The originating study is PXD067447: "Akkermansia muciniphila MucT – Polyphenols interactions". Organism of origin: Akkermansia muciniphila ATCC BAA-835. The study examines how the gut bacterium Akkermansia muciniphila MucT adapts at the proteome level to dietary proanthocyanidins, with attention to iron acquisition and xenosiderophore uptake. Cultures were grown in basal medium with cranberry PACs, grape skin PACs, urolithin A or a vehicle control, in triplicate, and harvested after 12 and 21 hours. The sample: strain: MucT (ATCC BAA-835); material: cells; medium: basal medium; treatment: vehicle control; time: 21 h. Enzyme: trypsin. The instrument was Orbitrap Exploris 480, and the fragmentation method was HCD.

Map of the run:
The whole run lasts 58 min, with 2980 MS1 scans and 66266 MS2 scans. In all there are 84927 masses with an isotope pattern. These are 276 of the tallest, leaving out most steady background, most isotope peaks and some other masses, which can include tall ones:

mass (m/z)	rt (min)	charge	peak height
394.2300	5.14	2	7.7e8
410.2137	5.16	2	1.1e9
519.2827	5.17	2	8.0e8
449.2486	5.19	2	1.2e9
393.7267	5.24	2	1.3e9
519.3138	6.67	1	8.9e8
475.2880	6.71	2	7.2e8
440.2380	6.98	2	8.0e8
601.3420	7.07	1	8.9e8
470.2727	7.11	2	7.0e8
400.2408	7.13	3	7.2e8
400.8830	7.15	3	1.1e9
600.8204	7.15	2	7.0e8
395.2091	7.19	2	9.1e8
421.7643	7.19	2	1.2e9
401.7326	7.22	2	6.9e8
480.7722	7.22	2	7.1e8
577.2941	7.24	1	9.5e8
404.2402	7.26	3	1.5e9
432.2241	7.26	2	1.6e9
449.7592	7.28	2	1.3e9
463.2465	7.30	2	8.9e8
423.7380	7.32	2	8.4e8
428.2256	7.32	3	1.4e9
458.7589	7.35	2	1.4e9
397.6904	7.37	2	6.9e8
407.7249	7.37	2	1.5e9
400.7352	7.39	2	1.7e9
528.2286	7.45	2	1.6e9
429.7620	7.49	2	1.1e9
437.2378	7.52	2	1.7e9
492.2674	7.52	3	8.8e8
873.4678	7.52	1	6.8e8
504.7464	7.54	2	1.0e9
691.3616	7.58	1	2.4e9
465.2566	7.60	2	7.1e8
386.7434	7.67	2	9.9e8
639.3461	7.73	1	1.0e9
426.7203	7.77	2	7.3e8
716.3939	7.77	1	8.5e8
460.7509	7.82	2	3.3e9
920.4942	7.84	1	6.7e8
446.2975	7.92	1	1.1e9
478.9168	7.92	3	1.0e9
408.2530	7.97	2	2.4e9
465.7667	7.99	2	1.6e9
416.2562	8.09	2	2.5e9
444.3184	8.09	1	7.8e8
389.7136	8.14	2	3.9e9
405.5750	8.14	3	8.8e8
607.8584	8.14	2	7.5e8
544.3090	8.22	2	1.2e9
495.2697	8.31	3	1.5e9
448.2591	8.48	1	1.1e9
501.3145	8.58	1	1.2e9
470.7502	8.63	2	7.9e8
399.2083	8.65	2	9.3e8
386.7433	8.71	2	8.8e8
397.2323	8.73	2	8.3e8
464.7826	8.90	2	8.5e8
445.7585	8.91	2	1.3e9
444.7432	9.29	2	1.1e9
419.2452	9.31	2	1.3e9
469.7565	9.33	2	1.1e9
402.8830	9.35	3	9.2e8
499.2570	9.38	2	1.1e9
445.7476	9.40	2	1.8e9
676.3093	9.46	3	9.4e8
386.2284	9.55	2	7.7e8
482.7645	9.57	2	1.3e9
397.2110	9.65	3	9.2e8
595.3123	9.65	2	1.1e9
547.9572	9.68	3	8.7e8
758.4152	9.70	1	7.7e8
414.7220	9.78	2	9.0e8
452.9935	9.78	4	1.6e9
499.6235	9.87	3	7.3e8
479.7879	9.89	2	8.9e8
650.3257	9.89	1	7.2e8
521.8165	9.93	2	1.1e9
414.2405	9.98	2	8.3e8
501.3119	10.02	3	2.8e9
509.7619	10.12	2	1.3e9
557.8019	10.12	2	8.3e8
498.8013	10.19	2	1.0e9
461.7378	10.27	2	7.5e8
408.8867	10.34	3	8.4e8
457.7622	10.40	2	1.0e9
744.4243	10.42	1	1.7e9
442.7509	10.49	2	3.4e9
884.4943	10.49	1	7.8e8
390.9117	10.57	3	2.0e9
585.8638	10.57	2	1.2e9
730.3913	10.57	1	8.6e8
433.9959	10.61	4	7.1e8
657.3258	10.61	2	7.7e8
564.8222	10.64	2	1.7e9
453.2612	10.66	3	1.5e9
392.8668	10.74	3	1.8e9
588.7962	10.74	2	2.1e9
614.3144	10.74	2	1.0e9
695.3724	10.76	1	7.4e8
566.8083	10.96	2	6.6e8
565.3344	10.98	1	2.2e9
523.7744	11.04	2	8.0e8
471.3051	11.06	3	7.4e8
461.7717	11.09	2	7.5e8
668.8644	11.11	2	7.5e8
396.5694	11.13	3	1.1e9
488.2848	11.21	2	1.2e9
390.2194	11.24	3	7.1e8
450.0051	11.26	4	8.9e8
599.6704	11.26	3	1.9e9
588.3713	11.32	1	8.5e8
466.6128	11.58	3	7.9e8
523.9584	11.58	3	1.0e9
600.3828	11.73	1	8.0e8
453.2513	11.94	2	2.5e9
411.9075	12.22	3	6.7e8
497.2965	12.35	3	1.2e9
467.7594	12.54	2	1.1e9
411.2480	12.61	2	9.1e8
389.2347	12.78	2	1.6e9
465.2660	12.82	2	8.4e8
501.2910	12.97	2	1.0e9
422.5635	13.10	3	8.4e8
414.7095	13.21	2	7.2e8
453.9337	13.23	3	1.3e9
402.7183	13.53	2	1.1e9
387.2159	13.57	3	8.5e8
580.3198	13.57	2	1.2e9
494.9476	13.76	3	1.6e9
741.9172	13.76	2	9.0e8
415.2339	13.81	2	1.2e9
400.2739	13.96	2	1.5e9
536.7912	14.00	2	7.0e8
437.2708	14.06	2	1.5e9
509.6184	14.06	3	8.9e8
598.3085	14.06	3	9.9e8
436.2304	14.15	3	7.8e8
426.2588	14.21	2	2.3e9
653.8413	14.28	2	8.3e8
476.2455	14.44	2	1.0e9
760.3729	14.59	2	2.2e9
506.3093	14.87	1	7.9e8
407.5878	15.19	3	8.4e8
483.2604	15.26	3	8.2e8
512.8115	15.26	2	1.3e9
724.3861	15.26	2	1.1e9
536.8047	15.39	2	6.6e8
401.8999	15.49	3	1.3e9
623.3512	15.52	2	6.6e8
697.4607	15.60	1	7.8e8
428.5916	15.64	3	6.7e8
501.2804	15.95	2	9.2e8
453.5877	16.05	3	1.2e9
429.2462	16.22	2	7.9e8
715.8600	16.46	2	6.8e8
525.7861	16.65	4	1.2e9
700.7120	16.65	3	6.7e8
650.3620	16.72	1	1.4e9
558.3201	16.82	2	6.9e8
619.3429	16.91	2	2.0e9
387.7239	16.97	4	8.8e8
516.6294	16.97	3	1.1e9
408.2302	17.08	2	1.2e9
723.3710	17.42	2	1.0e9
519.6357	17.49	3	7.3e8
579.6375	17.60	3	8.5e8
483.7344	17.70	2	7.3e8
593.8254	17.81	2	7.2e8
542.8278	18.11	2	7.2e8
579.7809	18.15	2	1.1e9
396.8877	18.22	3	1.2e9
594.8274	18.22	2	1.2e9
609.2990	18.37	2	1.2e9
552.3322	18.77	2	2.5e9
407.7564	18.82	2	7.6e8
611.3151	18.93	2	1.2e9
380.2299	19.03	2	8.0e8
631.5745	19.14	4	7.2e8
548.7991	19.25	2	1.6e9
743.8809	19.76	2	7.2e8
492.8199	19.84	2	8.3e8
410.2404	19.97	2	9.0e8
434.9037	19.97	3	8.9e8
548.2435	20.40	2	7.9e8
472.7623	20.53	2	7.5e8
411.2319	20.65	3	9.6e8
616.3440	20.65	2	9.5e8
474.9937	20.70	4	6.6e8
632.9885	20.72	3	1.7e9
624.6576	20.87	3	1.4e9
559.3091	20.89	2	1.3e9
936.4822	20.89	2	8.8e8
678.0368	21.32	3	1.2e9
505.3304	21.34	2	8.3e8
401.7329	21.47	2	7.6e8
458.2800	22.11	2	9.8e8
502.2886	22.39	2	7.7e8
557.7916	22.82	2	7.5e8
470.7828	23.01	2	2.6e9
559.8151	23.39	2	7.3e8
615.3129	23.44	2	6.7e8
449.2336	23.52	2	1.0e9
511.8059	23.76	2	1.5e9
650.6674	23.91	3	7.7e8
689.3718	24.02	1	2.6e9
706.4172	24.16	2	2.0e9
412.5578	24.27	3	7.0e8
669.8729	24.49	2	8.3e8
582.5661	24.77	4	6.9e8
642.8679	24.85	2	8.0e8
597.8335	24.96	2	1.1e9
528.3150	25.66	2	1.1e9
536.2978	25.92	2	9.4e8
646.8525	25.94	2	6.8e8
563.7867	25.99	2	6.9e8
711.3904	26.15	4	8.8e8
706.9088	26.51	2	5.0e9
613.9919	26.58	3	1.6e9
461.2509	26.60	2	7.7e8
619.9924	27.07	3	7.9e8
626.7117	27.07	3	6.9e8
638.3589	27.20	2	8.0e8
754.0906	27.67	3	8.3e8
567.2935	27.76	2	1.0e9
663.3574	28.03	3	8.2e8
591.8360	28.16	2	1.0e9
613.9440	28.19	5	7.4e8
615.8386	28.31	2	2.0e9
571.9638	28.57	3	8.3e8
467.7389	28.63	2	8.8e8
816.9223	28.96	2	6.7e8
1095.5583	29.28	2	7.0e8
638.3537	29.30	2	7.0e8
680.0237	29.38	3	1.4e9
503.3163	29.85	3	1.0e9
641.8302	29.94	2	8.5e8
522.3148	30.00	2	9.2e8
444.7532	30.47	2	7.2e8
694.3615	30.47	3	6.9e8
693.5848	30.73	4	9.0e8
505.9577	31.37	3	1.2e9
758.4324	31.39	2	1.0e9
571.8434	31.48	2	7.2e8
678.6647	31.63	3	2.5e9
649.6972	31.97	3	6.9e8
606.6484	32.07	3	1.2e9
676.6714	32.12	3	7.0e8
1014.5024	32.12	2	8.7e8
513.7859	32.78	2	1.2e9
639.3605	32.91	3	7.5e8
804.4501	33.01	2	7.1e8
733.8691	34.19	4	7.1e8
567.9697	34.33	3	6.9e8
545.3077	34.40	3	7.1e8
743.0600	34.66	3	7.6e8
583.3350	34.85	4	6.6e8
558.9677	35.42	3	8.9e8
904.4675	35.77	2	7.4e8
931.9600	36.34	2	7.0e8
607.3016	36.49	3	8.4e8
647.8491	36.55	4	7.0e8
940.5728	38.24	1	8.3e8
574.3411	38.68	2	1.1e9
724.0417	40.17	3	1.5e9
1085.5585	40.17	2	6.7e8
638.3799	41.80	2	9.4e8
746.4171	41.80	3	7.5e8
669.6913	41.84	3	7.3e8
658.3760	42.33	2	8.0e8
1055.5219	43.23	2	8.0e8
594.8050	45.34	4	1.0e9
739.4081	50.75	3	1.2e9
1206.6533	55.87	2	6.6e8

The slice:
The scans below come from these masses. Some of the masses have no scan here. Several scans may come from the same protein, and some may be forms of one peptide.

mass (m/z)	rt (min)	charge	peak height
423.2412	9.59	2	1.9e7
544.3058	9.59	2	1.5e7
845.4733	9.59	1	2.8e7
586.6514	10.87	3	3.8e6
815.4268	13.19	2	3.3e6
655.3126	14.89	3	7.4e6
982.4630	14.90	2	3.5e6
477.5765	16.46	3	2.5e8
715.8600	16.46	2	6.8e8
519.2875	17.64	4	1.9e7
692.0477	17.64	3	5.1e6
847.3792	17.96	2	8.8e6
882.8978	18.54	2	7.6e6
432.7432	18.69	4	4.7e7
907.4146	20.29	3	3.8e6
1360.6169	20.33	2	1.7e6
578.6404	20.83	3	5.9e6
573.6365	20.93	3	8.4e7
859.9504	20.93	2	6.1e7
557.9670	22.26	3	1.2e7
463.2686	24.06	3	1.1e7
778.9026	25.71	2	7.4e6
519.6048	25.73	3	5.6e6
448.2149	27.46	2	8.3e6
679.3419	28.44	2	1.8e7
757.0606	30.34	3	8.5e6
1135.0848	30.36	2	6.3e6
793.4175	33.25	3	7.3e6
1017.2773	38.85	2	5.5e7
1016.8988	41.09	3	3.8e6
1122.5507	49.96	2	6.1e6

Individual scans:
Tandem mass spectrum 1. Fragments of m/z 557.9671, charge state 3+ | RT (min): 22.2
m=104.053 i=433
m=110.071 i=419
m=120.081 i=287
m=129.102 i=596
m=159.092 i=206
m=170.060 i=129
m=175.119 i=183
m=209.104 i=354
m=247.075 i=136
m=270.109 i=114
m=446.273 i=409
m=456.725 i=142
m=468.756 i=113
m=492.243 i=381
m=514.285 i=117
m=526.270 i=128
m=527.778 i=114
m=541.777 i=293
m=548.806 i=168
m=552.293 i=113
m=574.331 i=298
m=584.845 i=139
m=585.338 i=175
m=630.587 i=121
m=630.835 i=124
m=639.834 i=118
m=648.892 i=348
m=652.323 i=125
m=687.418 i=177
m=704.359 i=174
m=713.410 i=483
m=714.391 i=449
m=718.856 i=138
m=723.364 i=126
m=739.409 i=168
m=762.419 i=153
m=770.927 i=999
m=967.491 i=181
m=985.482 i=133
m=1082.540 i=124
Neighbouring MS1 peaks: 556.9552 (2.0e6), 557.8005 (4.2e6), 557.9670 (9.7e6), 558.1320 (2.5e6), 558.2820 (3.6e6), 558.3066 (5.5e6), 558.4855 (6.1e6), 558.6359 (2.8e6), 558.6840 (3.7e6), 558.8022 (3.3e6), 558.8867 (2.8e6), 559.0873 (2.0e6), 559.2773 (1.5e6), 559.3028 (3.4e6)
Top hit: MDEKRPLDIQTLGR
Posterior probability: 99%
From: Uncharacterized protein (Amuc_1663, B2UM37)
Fragment annotation: 104.053 immonium M; 175.119 y1; 247.075 b2; 446.273 y4; 514.285 y13^3; 552.293 precursor-NH3^3; 574.331 y5; 584.845 y10^2; 648.892 y11^2; 687.418 y6; 713.410 y12^2; 762.419 y13-NH3^2; 770.927 y13^2; 985.482 b8

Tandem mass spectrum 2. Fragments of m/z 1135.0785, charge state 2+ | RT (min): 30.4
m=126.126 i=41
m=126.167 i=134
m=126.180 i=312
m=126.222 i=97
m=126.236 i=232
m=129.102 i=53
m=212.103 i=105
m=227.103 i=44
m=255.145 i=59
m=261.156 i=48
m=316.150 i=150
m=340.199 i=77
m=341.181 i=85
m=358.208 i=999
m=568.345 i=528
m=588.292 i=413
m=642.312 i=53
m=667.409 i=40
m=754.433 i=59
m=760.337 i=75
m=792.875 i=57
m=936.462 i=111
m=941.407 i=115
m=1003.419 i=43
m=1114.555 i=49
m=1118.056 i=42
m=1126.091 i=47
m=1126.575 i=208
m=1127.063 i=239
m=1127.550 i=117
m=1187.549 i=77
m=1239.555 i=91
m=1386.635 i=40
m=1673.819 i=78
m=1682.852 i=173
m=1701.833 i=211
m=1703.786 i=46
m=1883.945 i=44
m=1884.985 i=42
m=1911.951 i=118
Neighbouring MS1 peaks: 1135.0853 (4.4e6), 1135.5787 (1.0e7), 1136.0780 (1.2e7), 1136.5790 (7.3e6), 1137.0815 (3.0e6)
Top hit: GREPASNNDFVSQLSVPIPNK
Posterior probability: 90%
From: Uncharacterized protein (Amuc_1663, B2UM37)
Fragment annotation: 129.102 y1-H2O; 212.103 internal-PN; 227.103 internal-EP; 261.156 y2; 340.199 y3-H2O; 341.181 y3-NH3; 358.208 y3; 568.345 y5; 667.409 y6; 792.875 b15-H2O^2; 941.407 b9; 1126.091 precursor-H2O^2; 1126.575 precursor-NH3^2; 1187.549 b11; 1673.819 a16; 1701.833 b16; 1911.951 b18

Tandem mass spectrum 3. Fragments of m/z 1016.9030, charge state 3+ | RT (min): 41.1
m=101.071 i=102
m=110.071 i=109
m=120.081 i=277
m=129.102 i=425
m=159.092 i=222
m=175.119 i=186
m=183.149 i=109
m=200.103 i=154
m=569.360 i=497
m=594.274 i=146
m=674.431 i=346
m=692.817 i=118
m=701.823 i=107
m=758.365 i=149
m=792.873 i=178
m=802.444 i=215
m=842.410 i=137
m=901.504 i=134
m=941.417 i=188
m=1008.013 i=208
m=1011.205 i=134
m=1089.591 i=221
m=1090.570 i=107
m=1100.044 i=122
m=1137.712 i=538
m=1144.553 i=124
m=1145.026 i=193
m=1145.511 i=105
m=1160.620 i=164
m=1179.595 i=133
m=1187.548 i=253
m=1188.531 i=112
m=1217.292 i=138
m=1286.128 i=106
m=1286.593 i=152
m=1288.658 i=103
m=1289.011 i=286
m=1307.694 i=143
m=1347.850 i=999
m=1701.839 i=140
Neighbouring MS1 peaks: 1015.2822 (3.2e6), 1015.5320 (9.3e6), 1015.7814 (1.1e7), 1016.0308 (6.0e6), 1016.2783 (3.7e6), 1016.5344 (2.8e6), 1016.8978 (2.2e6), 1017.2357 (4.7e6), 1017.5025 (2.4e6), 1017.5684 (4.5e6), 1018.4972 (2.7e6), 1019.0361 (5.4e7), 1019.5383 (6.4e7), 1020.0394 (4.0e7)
Top hit: GREPASNNDFVSQLSVPIPNKILNLAVR
Posterior probability: 90%
From: Uncharacterized protein (Amuc_1663, B2UM37)
Fragment annotation: 101.071 immonium Q; 120.081 immonium F; 175.119 y1; 569.360 y10^2; 594.274 b11^2; 674.431 y12^2; 692.817 b13-H2O^2; 701.823 b13^2; 758.365 b14^2; 792.873 b15-H2O^2; 842.410 b16-H2O^2; 941.417 b9; 1137.712 y10; 1187.548 b11; 1347.850 y12

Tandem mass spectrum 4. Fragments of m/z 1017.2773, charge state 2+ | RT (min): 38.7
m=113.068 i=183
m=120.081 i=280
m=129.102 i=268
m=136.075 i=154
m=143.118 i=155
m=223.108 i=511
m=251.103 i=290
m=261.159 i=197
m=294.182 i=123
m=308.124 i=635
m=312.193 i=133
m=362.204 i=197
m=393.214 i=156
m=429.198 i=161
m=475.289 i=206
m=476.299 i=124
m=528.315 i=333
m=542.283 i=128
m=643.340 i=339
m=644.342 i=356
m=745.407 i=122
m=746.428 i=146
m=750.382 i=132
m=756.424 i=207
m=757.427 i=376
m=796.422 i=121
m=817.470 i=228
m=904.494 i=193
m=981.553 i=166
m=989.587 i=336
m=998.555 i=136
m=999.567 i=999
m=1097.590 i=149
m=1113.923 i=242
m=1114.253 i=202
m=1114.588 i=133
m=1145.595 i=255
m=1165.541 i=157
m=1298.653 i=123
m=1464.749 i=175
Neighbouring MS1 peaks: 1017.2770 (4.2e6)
Top hit: no confident match

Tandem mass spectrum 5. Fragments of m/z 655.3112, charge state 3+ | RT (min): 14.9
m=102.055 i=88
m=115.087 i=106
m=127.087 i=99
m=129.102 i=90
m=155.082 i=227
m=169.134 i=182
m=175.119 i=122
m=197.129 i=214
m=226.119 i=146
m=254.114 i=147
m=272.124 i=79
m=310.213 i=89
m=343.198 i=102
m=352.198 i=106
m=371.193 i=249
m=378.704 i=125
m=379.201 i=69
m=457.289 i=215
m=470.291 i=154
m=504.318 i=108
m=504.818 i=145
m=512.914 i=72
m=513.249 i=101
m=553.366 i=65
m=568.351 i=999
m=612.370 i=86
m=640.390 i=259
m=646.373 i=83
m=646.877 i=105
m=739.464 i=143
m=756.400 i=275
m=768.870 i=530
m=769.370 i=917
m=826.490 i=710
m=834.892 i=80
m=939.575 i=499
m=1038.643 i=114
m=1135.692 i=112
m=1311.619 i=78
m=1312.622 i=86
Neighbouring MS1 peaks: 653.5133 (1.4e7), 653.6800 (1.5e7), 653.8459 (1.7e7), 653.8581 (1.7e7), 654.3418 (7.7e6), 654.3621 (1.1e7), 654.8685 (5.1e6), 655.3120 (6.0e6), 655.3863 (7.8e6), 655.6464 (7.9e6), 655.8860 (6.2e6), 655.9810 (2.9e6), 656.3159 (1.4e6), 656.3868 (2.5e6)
Top hit: AAGPMPGAPAEEEPSDGPRK
Posterior probability: 60%
From: Chaperone protein DnaK (dnaK, B2UKV6), if the peptide is right
Fragment annotation: 102.055 immonium E; 115.087 a2; 129.102 y1-H2O; 378.704 y7^2; 457.289 y4; 756.400 y7; 768.870 y15^2; 769.370 y15^2+i; 1311.619 y12; 1312.622 y12+i

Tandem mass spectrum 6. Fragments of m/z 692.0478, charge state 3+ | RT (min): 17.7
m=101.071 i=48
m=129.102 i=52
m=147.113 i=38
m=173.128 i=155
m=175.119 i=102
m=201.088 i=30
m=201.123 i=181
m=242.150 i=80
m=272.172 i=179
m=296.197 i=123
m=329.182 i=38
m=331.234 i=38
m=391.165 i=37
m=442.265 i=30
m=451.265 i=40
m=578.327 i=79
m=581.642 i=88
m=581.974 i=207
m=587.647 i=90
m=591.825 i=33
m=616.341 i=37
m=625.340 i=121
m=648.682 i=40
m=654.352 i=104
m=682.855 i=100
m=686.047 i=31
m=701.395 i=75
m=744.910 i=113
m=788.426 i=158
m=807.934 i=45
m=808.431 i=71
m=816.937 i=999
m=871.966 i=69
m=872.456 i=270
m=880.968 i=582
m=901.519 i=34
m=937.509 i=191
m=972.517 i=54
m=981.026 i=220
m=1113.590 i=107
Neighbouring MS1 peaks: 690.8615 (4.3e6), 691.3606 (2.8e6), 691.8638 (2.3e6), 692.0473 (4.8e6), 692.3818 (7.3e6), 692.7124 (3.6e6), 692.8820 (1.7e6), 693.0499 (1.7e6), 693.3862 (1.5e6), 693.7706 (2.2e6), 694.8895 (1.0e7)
Top hit: ISIQGSSGLSKDEIERAKR
Posterior probability: 99%
From: Chaperone protein DnaK (dnaK, B2UKV6)
Fragment annotation: 101.071 immonium Q; 173.128 a2; 175.119 y1; 201.123 b2; 242.150 internal-IQ; 296.197 b3-H2O; 329.182 internal-SIQ; 442.265 b4; 451.265 y7^2; 587.647 y16^3; 616.341 y10^2; 625.340 y17^3; 654.352 y18^3; 686.047 precursor-H2O^3; 701.395 y12^2; 744.910 y13^2; 788.426 y14^2; 807.934 y15-H2O^2; 808.431 y15-NH3^2; 816.937 y15^2; 871.966 y16-H2O^2; 872.456 y16-NH3^2; 880.968 y16^2; 901.519 y7; 937.509 y17^2; 972.517 y18-NH3^2; 981.026 y18^2

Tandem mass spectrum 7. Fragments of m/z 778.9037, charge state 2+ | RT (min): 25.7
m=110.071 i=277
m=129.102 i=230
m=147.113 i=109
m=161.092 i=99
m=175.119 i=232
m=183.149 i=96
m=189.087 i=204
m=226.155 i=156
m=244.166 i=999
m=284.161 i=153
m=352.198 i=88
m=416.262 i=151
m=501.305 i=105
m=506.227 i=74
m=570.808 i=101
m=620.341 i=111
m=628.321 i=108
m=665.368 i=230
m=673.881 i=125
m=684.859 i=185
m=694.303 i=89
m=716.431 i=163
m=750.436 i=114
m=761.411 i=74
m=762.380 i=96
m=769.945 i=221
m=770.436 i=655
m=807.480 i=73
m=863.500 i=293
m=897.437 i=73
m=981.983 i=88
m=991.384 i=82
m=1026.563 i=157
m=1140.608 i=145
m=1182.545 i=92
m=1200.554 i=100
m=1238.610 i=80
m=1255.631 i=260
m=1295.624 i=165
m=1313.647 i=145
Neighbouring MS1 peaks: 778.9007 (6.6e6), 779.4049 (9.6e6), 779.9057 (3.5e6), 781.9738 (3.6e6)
Top hit: STIDNYFSKGSIPK
Posterior probability: 99%
From: Uncharacterized protein (Amuc_1663, B2UM37)
Fragment annotation: 129.102 y1-H2O; 147.113 y1; 161.092 a2; 189.087 b2; 226.155 y2-H2O; 244.166 y2; 284.161 b3-H2O; 501.305 y5; 506.227 internal-IDNY; 570.808 y10^2; 628.321 y11^2; 684.859 y12^2; 694.303 b6; 716.431 y7; 863.500 y8; 1026.563 y9; 1140.608 y10; 1182.545 b11-H2O; 1200.554 b11; 1238.610 y11-NH3; 1255.631 y11; 1295.624 b12-H2O; 1313.647 b12

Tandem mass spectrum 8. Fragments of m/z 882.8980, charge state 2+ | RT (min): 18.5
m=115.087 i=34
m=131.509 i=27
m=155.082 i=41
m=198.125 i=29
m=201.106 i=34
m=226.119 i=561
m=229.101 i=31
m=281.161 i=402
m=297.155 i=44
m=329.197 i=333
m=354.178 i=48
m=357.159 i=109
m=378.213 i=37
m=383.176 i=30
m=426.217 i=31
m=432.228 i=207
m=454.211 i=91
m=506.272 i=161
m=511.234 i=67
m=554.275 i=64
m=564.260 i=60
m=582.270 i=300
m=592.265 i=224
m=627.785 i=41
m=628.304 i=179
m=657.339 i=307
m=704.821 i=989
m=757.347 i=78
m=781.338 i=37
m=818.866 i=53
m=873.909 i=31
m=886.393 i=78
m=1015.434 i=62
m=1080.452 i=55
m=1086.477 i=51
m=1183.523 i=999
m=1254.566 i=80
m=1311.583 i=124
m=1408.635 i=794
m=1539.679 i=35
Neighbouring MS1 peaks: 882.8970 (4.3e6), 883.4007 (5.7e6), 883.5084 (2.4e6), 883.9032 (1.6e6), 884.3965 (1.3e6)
Top hit: AGPMPGAPAEEEPSDGPR
Posterior probability: 99%
From: Chaperone protein DnaK (dnaK, B2UKV6)
Fragment annotation: 155.082 internal-GP; 198.125 a3; 201.106 internal-PM-CO; 226.119 b3; 229.101 internal-PM; 297.155 internal-GAPA; 329.197 y3; 357.159 b4; 383.176 internal-GPMP; 426.217 a5; 454.211 b5; 511.234 b6; 554.275 a7; 564.260 b7-H2O; 582.270 b7; 592.265 y11^2; 627.785 y12^2; 628.304 y6; 704.821 y14^2; 757.347 y7; 818.866 y16^2; 886.393 y8; 1015.434 y9; 1086.477 y10; 1183.523 y11; 1254.566 y12; 1311.583 y13; 1408.635 y14; 1539.679 y15

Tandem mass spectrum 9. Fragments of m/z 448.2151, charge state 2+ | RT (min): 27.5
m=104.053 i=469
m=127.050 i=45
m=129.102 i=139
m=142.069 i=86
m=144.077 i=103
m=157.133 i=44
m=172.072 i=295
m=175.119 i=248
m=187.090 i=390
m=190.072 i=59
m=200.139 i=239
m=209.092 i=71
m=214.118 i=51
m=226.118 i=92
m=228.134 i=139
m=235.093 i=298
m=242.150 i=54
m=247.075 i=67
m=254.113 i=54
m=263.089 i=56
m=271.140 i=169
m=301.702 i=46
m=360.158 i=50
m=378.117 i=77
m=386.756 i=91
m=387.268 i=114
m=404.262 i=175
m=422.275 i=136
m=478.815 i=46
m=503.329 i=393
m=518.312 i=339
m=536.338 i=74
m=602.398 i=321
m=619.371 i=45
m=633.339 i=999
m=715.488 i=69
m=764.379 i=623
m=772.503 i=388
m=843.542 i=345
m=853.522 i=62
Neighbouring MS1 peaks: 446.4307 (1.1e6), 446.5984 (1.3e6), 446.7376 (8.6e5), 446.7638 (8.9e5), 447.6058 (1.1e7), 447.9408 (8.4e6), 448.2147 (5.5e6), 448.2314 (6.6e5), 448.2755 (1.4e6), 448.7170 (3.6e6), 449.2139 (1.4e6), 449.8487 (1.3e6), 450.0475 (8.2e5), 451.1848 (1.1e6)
Top hit: MMDMLVR
Posterior probability: 99%
From: N-acetyltransferase domain-containing protein (Amuc_0249, B2UME3)
Fragment annotation: 104.053 immonium M; 175.119 y1; 235.093 a2; 247.075 internal-MD; 263.089 b2; 360.158 internal-DML; 378.117 b3; 387.268 y3; 518.312 y4; 633.339 y5; 764.379 y6
Probable second peptide in the scan: NGVNLAGLVVTKR/3 at m/z 447.61, with 172.072 b2; 271.140 b3; 404.262 y3; 503.329 y4; 602.398 y5; 772.503 y7; 843.542 y8

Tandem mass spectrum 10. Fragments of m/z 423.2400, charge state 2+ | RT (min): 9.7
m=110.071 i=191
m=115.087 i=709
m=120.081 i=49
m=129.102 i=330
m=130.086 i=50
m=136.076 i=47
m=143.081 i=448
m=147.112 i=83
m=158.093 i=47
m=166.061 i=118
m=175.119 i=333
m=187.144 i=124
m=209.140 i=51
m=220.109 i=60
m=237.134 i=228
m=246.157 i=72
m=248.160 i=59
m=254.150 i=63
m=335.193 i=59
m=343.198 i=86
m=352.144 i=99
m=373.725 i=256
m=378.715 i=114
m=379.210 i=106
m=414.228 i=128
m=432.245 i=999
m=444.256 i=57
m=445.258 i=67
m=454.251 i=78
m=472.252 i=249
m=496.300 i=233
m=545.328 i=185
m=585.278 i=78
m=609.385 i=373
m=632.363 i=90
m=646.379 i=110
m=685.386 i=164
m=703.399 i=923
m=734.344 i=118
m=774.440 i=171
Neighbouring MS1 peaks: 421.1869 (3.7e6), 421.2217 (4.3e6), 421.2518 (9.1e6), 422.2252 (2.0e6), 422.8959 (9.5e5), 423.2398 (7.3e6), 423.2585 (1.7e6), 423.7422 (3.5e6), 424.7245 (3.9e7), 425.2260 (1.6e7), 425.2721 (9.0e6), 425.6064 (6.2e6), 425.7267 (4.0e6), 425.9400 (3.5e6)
Top hit: AAGTLPSTK
Posterior probability: 99%
From: Imidazoleglycerol-phosphate dehydratase (hisB, B2UL23)
Fragment annotation: 115.087 a2; 129.102 y1-H2O; 130.086 y1-NH3; 143.081 b2; 147.112 y1; 248.160 y2; 335.193 y3; 343.198 y7-H2O^2; 378.715 y8-H2O^2; 379.210 y8-NH3^2; 414.228 b5; 432.245 y4; 545.328 y5; 646.379 y6; 685.386 y7-H2O; 703.399 y7; 774.440 y8

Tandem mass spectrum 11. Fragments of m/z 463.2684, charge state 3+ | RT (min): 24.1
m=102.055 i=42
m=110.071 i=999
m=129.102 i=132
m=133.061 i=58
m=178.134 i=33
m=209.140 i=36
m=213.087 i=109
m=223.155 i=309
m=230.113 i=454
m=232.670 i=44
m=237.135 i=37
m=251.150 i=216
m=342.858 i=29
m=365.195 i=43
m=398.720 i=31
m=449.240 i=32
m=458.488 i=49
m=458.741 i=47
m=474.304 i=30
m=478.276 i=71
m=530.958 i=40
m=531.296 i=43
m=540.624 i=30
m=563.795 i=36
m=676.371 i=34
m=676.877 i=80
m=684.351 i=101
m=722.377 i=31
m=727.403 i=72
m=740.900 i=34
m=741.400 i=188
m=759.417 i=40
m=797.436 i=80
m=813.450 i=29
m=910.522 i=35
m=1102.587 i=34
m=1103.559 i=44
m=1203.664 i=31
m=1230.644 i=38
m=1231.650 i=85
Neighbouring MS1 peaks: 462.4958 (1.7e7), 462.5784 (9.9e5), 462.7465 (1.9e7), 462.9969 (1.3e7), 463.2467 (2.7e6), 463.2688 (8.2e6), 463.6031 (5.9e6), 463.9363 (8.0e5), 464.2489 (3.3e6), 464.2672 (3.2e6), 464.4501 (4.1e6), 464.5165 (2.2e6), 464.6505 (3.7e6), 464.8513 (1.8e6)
Top hit: HVQILISRYMK
Posterior probability: 99%
From: Uncharacterized protein (Amuc_1663, B2UM37)
Fragment annotation: 110.071 immonium H; 129.102 y1-H2O; 209.140 a2; 237.135 b2; 365.195 b3; 478.276 b4; 684.351 y5; 797.436 y6; 910.522 y7

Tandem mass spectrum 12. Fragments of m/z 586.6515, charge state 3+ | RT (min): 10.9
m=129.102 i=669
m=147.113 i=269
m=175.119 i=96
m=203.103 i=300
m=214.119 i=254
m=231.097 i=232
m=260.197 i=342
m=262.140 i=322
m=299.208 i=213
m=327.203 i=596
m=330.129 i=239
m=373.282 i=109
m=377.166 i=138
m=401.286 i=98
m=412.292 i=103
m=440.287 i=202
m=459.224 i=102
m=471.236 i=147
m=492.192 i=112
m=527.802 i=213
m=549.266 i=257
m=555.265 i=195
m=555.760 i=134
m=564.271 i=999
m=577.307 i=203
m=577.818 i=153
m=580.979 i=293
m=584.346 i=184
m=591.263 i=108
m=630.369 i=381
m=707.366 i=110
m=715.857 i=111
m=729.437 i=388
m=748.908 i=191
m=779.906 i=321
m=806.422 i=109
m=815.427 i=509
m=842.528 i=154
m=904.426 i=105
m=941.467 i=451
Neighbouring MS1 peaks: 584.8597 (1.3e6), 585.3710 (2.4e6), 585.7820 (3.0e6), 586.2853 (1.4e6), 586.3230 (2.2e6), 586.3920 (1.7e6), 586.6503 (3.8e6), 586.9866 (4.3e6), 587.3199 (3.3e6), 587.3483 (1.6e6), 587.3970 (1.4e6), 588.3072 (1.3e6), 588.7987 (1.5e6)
Top hit: KAKGRVVDAEIVDDDK
Posterior probability: 99%
From: Chaperone protein DnaK (dnaK, B2UKV6)
Fragment annotation: 129.102 y1-H2O; 147.113 y1; 262.140 y2; 330.129 internal-VDD; 377.166 y3; 492.192 y4; 527.802 b10^2; 580.979 precursor-NH3^3; 584.346 b11^2; 591.263 y5; 715.857 y13^2; 748.908 b14^2; 779.906 y14^2; 806.422 b15^2; 815.427 y15^2; 904.426 y8

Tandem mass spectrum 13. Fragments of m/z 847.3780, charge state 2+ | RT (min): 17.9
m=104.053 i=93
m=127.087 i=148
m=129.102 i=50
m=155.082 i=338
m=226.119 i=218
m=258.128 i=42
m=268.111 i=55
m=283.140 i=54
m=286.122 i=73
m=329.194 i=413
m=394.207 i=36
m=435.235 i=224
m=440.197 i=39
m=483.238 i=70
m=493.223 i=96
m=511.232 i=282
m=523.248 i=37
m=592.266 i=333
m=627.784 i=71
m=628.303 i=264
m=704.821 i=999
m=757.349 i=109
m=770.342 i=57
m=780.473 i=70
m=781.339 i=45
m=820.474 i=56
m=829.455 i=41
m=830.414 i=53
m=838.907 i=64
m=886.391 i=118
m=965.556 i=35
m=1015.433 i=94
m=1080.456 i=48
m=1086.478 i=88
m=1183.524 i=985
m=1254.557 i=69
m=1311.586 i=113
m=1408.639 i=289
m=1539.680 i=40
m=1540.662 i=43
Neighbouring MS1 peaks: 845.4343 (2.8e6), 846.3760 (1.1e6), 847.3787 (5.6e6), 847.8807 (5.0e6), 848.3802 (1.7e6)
Compared with scan 8, the neutral mass is about 71.04 Da lighter. The peaks in common include that scan's y11, y11^2, y12, y12^2, y13, y14, y14^2 and y15. Moved by the same mass: that scan's b3 to 155.082 (b2 here), b4 to 286.122 (b3 here), b6 to 440.197 (b5 here), b7 to 511.232 (b6 here).
Top hit: GPMPGAPAEEEPSDGPR
Posterior probability: 99%
From: Chaperone protein DnaK (dnaK, B2UKV6)
Fragment annotation: 104.053 immonium M; 127.087 a2; 155.082 b2; 226.119 internal-PGA; 258.128 a3; 268.111 b3-H2O; 286.122 b3; 329.194 y3; 394.207 internal-PGAPA; 440.197 b5; 483.238 a6; 493.223 b6-H2O; 511.232 b6; 523.248 internal-PGAPAE; 592.266 y11^2; 627.784 y12^2; 628.303 y6; 704.821 y14^2; 757.349 y7; 770.342 y15^2; 886.391 y8; 1015.433 y9; 1086.478 y10; 1183.524 y11; 1254.557 y12; 1311.586 y13; 1408.639 y14; 1539.680 y15

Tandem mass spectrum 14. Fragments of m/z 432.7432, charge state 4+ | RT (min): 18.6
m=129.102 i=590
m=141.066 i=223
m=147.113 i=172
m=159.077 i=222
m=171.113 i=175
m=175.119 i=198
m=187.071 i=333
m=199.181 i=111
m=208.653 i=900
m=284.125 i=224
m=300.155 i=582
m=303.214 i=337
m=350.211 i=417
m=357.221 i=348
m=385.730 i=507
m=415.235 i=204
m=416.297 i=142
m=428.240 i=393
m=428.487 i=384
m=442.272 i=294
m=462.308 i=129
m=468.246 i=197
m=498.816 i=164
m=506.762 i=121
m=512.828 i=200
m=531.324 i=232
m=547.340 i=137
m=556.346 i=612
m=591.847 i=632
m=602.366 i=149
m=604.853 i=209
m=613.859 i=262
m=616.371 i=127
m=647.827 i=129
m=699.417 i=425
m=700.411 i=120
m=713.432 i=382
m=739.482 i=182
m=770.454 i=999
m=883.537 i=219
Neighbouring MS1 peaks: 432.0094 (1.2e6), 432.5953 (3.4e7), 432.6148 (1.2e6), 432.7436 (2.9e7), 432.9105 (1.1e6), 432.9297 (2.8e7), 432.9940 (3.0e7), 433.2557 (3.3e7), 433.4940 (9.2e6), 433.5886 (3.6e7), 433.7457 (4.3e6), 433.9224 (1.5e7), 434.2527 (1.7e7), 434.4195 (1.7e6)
Top hit: QLKDMGDKLPADLKR
Posterior probability: 50%
Alternative assignments: QLKDMGDKIPADLKR [50%]
From: Chaperone protein DnaK (dnaK, B2UKV6)
Fragment annotation for the leading candidate: 175.119 y1; 208.653 y3^2; 284.125 internal-PAD; 303.214 y2; 350.211 y6^2; 415.235 y11^3; 416.297 y3; 428.240 precursor-H2O^4; 428.487 precursor-NH3^4; 468.246 b4-NH3; 506.762 b9-NH3^2; 531.324 y4; 602.366 y5; 647.827 b12-H2O^2; 699.417 y6
Probable second peptide in the scan: IGELIGPGGKNIK/3 at m/z 432.60, with 147.113 y1; 171.113 b2; 300.155 b3; 713.432 y7; 770.454 y8; 883.537 y9

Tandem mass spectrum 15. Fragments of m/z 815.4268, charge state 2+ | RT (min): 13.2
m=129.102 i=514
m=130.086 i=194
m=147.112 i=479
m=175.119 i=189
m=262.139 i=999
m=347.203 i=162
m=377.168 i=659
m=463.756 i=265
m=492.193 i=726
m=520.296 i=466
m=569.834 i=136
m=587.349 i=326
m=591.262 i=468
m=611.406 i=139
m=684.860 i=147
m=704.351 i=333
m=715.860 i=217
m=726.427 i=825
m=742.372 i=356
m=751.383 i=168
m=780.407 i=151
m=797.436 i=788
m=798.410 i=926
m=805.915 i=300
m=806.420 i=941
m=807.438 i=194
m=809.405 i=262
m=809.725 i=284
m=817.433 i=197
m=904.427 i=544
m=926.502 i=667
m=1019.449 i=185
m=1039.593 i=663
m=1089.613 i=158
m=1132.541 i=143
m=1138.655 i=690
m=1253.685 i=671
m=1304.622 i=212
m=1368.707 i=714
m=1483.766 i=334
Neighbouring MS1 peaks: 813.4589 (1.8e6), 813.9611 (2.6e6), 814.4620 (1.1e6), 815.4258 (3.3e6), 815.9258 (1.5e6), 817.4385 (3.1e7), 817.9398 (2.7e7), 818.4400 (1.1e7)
Against scan 12, the neutral mass is about 128.09 Da lighter. Shared peaks include scan 12's y1, y2, y3, y4, y5, y8 and y13^2. Shifted by that mass, divided by the ion's charge: that scan's b10^2 to 463.756 (b9^2 here), b11^2 to 520.296 (b10^2 here), b14^2 to 684.860 (b13^2 here), b15^2 to 742.372 (b14^2 here).
Top hit: AKGRVVDAEIVDDDK
Posterior probability: 99%
From: Chaperone protein DnaK (dnaK, B2UKV6)
Fragment annotation: 129.102 y1-H2O; 130.086 y1-NH3; 147.112 y1; 262.139 y2; 377.168 y3; 463.756 b9^2; 492.193 y4; 520.296 b10^2; 569.834 b11^2; 591.262 y5; 611.406 b6; 684.860 b13^2; 704.351 y6; 715.860 y13^2; 726.427 b7; 742.372 b14^2; 806.420 precursor-H2O^2; 904.427 y8; 926.502 b9; 1019.449 y9; 1039.593 b10; 1138.655 b11; 1253.685 b12; 1368.707 b13

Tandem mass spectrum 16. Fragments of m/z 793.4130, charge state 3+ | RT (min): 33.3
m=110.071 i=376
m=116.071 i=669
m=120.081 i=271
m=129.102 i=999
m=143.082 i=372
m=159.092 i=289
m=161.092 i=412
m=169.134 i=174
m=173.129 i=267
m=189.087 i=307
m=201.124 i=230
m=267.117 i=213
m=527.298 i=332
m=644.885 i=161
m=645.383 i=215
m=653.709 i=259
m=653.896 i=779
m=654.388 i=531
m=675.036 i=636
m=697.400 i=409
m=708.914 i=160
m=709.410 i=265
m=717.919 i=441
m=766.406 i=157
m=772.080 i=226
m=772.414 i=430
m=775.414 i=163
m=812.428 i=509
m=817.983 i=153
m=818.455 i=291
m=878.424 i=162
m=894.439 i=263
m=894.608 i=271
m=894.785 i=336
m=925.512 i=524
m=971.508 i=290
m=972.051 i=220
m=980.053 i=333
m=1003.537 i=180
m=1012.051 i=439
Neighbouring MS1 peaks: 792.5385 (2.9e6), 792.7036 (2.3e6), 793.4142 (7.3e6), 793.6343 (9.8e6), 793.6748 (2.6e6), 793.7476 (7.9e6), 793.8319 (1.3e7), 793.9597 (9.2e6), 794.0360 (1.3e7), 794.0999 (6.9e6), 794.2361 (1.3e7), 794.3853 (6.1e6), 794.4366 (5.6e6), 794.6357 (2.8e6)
Top hit: M[+15.9949]FEDNKLLGNFKLDGISPAPR
Posterior probability: 60%
From: Chaperone protein DnaK (dnaK, B2UKV6), if the peptide is right
Fragment annotation: 120.081 immonium F; 267.117 a2; 527.298 y5; 697.400 y7; 772.080 precursor-CH4SO^3; 772.414 precursor-CH4SO^3+i; 812.428 y8; 925.512 y9

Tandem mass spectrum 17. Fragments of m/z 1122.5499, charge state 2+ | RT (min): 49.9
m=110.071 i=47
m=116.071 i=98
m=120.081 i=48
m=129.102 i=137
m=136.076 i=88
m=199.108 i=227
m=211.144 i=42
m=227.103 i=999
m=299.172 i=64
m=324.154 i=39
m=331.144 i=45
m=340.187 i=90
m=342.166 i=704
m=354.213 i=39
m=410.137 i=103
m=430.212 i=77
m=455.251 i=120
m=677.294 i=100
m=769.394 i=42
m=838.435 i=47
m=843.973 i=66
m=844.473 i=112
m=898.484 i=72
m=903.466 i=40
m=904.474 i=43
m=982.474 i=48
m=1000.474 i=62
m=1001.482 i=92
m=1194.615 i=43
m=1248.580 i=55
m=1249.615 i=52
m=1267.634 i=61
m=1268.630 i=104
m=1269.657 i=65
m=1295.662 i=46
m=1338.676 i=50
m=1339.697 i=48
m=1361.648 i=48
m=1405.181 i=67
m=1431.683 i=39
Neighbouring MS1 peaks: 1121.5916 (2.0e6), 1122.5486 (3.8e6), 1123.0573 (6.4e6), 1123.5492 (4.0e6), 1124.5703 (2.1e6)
Top hit: AVGAMPIEGSSPGIYMDILPEP
Posterior probability: 90%
From: N-acetyltransferase domain-containing protein (Amuc_0249, B2UME3)
Fragment annotation: 116.071 y1; 136.076 immonium Y; 211.144 internal-PI; 227.103 y2-H2O; 299.172 b4; 324.154 y3-H2O; 340.187 internal-PIE; 342.166 y3; 410.137 internal-YMD; 430.212 b5; 455.251 y4; 677.294 internal-PGIYMD; 769.394 b8; 982.474 b11-H2O; 1000.474 b11; 1249.615 b14-H2O; 1267.634 b14

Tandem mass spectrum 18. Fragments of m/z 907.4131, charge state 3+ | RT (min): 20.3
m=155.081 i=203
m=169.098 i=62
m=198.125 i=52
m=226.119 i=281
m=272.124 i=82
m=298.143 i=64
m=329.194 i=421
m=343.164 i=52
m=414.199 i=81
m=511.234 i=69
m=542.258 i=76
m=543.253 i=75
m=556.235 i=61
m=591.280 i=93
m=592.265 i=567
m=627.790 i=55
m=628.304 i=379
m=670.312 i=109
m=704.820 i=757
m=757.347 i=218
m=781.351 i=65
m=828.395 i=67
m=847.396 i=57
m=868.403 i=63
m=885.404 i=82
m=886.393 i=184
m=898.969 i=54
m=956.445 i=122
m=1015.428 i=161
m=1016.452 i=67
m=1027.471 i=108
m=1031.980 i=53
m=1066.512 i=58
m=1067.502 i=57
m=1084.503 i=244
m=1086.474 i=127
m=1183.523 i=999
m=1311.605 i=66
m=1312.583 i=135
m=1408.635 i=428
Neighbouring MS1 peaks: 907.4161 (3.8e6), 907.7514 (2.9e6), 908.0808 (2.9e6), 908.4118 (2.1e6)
Compared with scan 8, the neutral mass is about 955.44 Da heavier. The peaks in common include scan 8's y9, y10, y11, y11^2, y12^2, y13, y14 and y14^2. Moved by the same mass: that scan's b4 to 1312.583 (b15 here).
Top hit: AAEAAQQSAGAAGPMPGAPAEEEPSDGPR
Posterior probability: 99%
From: Chaperone protein DnaK (dnaK, B2UKV6)
Fragment annotation: 155.081 internal-GP; 169.098 internal-AP; 226.119 internal-AGP; 272.124 b3; 329.194 y3; 343.164 b4; 414.199 b5; 542.258 b6; 592.265 y11^2; 627.790 y12^2; 628.304 y6; 670.312 b7; 704.820 y14^2; 757.347 b8; 828.395 b9; 885.404 b10; 886.393 y8; 956.445 b11; 1015.428 y9; 1027.471 b12; 1084.503 b13; 1086.474 y10; 1183.523 y11; 1311.605 y13; 1312.583 b15; 1408.635 y14

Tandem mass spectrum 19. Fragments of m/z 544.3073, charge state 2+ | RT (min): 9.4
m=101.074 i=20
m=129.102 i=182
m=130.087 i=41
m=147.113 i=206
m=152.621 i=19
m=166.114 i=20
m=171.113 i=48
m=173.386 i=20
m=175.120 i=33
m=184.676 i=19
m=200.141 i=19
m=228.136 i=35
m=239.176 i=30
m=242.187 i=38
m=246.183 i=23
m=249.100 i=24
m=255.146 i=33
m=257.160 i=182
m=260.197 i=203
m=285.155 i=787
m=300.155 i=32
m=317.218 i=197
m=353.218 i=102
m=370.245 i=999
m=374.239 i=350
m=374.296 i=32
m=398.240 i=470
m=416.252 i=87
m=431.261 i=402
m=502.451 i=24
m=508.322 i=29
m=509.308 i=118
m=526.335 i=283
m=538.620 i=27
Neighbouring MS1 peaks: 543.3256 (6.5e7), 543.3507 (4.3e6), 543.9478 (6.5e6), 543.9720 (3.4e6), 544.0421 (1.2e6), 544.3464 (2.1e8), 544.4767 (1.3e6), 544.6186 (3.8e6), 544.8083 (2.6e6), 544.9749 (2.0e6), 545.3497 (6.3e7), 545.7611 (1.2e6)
Top hit: unidentified

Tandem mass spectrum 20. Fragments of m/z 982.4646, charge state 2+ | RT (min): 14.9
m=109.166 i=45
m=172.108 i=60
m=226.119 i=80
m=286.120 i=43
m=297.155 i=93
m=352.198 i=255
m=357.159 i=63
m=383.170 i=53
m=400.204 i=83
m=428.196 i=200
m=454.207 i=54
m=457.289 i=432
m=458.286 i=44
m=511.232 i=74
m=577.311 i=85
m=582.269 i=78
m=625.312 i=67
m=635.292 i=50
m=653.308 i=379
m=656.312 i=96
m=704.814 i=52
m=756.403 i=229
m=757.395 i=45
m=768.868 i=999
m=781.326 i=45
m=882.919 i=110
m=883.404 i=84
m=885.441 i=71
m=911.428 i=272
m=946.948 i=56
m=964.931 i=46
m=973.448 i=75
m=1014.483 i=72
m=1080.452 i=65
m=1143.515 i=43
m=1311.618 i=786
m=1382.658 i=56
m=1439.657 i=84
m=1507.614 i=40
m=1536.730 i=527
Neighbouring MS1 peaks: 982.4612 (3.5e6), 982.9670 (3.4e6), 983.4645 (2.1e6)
Top hit: AAGPMPGAPAEEEPSDGPRK
Posterior probability: 99%
From: Chaperone protein DnaK (dnaK, B2UKV6)
Fragment annotation: 172.108 a3; 226.119 internal-AGP; 286.120 internal-GPM; 297.155 b4; 357.159 internal-AGPM; 400.204 a5; 428.196 b5; 457.289 y4; 582.269 b7; 625.312 a8; 635.292 b8-H2O; 653.308 b8; 656.312 y12^2; 756.403 y7; 768.868 y15^2; 882.919 y17^2; 885.441 y8; 911.428 y18^2; 946.948 y19^2; 973.448 precursor-H2O^2; 1014.483 y9; 1311.618 y12; 1382.658 y13; 1536.730 y15

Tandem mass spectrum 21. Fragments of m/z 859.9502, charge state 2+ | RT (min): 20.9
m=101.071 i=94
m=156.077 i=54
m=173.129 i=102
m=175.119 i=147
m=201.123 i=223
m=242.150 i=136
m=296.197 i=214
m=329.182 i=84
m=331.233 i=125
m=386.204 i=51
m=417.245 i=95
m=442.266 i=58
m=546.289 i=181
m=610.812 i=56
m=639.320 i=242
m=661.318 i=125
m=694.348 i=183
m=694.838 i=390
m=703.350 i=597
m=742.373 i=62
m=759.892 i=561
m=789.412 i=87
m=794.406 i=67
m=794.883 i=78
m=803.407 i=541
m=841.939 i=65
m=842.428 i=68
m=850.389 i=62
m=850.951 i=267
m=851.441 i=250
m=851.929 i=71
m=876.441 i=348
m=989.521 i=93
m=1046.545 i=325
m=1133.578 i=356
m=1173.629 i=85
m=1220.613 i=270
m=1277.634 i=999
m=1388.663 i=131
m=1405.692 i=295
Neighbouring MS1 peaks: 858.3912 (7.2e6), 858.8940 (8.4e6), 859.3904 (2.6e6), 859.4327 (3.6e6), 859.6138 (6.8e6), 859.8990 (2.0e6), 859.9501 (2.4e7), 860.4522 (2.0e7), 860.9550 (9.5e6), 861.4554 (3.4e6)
Compared with scan 6, this peptide measures about 355.24 Da lighter. Shared peaks include that scan's b2, b4 and y1. Shifted by that mass, divided by the ion's charge: that scan's y7 to 546.289 (y4 here), y14^2 to 610.812 (y11^2 here), y15^2 to 639.320 (y12^2 here), y16^2 to 703.350 (y13^2 here), y17^2 to 759.892 (y14^2 here).
Top hit: ISIQGSSGLSKDEIER
Posterior probability: 99%
From: Chaperone protein DnaK (dnaK, B2UKV6)
Fragment annotation: 101.071 immonium Q; 173.129 a2; 175.119 y1; 201.123 b2; 242.150 internal-IQ; 296.197 b3-H2O; 329.182 internal-SIQ; 386.204 internal-SIQG; 417.245 y3; 442.266 b4; 546.289 y4; 610.812 y11^2; 639.320 y12^2; 661.318 y5; 694.348 y13-H2O^2; 694.838 y13-NH3^2; 703.350 y13^2; 759.892 y14^2; 789.412 y6; 794.406 y15-H2O^2; 803.407 y15^2; 850.951 precursor-H2O^2; 851.441 precursor-NH3^2; 876.441 y7; 989.521 y8; 1046.545 y9; 1133.578 y10; 1220.613 y11; 1277.634 y12; 1388.663 y13-NH3; 1405.692 y13

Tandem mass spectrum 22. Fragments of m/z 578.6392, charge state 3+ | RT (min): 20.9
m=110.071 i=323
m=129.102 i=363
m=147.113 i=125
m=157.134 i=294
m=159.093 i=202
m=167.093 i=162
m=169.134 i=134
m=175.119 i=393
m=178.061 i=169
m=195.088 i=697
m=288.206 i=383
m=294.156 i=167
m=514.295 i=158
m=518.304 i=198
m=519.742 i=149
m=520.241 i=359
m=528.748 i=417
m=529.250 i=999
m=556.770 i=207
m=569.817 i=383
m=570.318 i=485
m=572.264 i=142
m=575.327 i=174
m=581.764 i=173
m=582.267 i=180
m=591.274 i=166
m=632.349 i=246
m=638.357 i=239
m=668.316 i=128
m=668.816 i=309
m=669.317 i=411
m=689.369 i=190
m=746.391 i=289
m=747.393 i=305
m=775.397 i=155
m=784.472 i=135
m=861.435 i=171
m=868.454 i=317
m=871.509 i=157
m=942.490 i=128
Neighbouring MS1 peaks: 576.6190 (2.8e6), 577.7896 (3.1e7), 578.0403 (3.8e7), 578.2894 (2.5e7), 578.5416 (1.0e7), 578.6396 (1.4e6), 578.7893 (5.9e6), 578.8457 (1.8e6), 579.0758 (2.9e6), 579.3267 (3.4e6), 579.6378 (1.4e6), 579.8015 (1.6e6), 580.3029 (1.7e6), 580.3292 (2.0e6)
Top hit: no reliable match
Part of the spectrum fits: GHVNYPHWSTVGLNGGGGGTGKR/4 at m/z 577.79, with 175.119 y1; 195.088 b2; 294.156 b3; 518.304 y5; 575.327 y6; 632.349 y7; 668.316 b6; 689.369 y8; 746.391 y9

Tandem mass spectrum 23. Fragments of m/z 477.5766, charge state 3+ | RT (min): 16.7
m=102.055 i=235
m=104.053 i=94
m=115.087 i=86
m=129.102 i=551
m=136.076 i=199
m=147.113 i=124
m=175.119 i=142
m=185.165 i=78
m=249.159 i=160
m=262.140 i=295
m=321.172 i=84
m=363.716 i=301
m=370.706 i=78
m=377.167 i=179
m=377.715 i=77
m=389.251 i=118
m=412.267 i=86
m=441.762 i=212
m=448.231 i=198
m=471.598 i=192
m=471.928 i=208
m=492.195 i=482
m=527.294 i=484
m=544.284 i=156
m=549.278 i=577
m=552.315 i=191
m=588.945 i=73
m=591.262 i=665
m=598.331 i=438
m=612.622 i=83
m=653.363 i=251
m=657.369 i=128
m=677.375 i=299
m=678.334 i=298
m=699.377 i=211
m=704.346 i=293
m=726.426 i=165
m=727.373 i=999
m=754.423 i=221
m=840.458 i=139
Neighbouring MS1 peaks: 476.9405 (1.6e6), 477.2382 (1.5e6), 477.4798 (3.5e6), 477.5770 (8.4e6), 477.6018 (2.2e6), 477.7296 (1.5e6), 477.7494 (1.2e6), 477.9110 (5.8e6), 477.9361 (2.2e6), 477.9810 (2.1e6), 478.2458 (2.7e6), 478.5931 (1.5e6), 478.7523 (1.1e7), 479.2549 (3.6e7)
Relative to scan 15, the neutral mass is about 199.13 Da lighter. The peaks in common include that scan's y1, y2, y3, y4, y5 and y6. Shifted by that mass: that scan's b6 to 412.267 (b4 here), b7 to 527.294 (b5 here), b9 to 727.373 (b7 here), b10 to 840.458 (b8 here).
Top hit: GRVVDAEIVDDDK
Posterior probability: 99%
From: Chaperone protein DnaK (dnaK, B2UKV6)
Fragment annotation: 102.055 immonium E; 129.102 y1-H2O; 147.113 y1; 262.140 y2; 377.167 y3; 412.267 b4; 492.195 y4; 527.294 b5; 591.262 y5; 598.331 b6; 699.377 a7; 704.346 y6; 727.373 b7; 840.458 b8

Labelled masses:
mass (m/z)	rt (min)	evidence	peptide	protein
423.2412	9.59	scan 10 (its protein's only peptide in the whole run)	AAGTLPSTK	hisB (rests on one peptide)
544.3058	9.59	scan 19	no label	-
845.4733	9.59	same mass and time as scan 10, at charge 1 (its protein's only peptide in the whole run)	AAGTLPSTK	hisB (rests on one peptide)
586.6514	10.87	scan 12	KAKGRVVDAEIVDDDK	dnaK
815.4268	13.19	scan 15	AKGRVVDAEIVDDDK	dnaK
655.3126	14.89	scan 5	AAGPMPGAPAEEEPSDGPRK (uncertain)	dnaK, if the peptide is right
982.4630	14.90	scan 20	AAGPMPGAPAEEEPSDGPRK	dnaK
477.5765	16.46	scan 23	GRVVDAEIVDDDK	dnaK
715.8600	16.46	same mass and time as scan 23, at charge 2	GRVVDAEIVDDDK	dnaK
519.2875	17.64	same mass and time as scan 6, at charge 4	ISIQGSSGLSKDEIERAKR	dnaK
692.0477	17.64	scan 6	ISIQGSSGLSKDEIERAKR	dnaK
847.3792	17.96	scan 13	GPMPGAPAEEEPSDGPR	dnaK
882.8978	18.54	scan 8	AGPMPGAPAEEEPSDGPR	dnaK
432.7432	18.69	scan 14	QLKDMGDKLPADLKR (I or L uncertain)	dnaK
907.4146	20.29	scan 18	AAEAAQQSAGAAGPMPGAPAEEEPSDGPR	dnaK
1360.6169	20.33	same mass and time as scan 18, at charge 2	AAEAAQQSAGAAGPMPGAPAEEEPSDGPR	dnaK
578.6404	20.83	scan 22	no label	-
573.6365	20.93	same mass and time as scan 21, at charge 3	ISIQGSSGLSKDEIER	dnaK
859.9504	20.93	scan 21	ISIQGSSGLSKDEIER	dnaK
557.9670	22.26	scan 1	MDEKRPLDIQTLGR	Uncharacterized protein (B2UM37)
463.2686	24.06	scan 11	HVQILISRYMK	Uncharacterized protein (B2UM37)
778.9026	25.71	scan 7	STIDNYFSKGSIPK	Uncharacterized protein (B2UM37)
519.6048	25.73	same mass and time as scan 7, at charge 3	STIDNYFSKGSIPK	Uncharacterized protein (B2UM37)
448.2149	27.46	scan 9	MMDMLVR	N-acetyltransferase domain-containing protein (B2UME3)
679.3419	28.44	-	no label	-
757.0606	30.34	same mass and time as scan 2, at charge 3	GREPASNNDFVSQLSVPIPNK	Uncharacterized protein (B2UM37)
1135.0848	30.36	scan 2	GREPASNNDFVSQLSVPIPNK	Uncharacterized protein (B2UM37)
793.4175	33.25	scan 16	M[+15.9949]FEDNKLLGNFKLDGISPAPR (uncertain)	dnaK, if the peptide is right
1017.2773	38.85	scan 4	no label	-
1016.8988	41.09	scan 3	GREPASNNDFVSQLSVPIPNKILNLAVR	Uncharacterized protein (B2UM37)
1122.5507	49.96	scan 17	AVGAMPIEGSSPGIYMDILPEP	N-acetyltransferase domain-containing protein (B2UME3)

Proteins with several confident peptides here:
- Scans 1, 2, 3, 7 and 11: 5 peptides of Uncharacterized protein (Amuc_1663, B2UM37). These scans cover residues 1-14 and 35-87 of its 118 residues.
- Scans 6, 8, 12, 13, 14, 15, 18, 20, 21 and 23: 10 peptides of Chaperone protein DnaK (dnaK, B2UKV6). These scans cover residues 496-514, 546-560 and 598-642 of its 642 residues. Scans 5 and 16 may belong here too.
- Scans 9 and 17: 2 peptides of N-acetyltransferase domain-containing protein (Amuc_0249, B2UME3). These scans cover residues 1-7 and 137-158 of its 158 residues.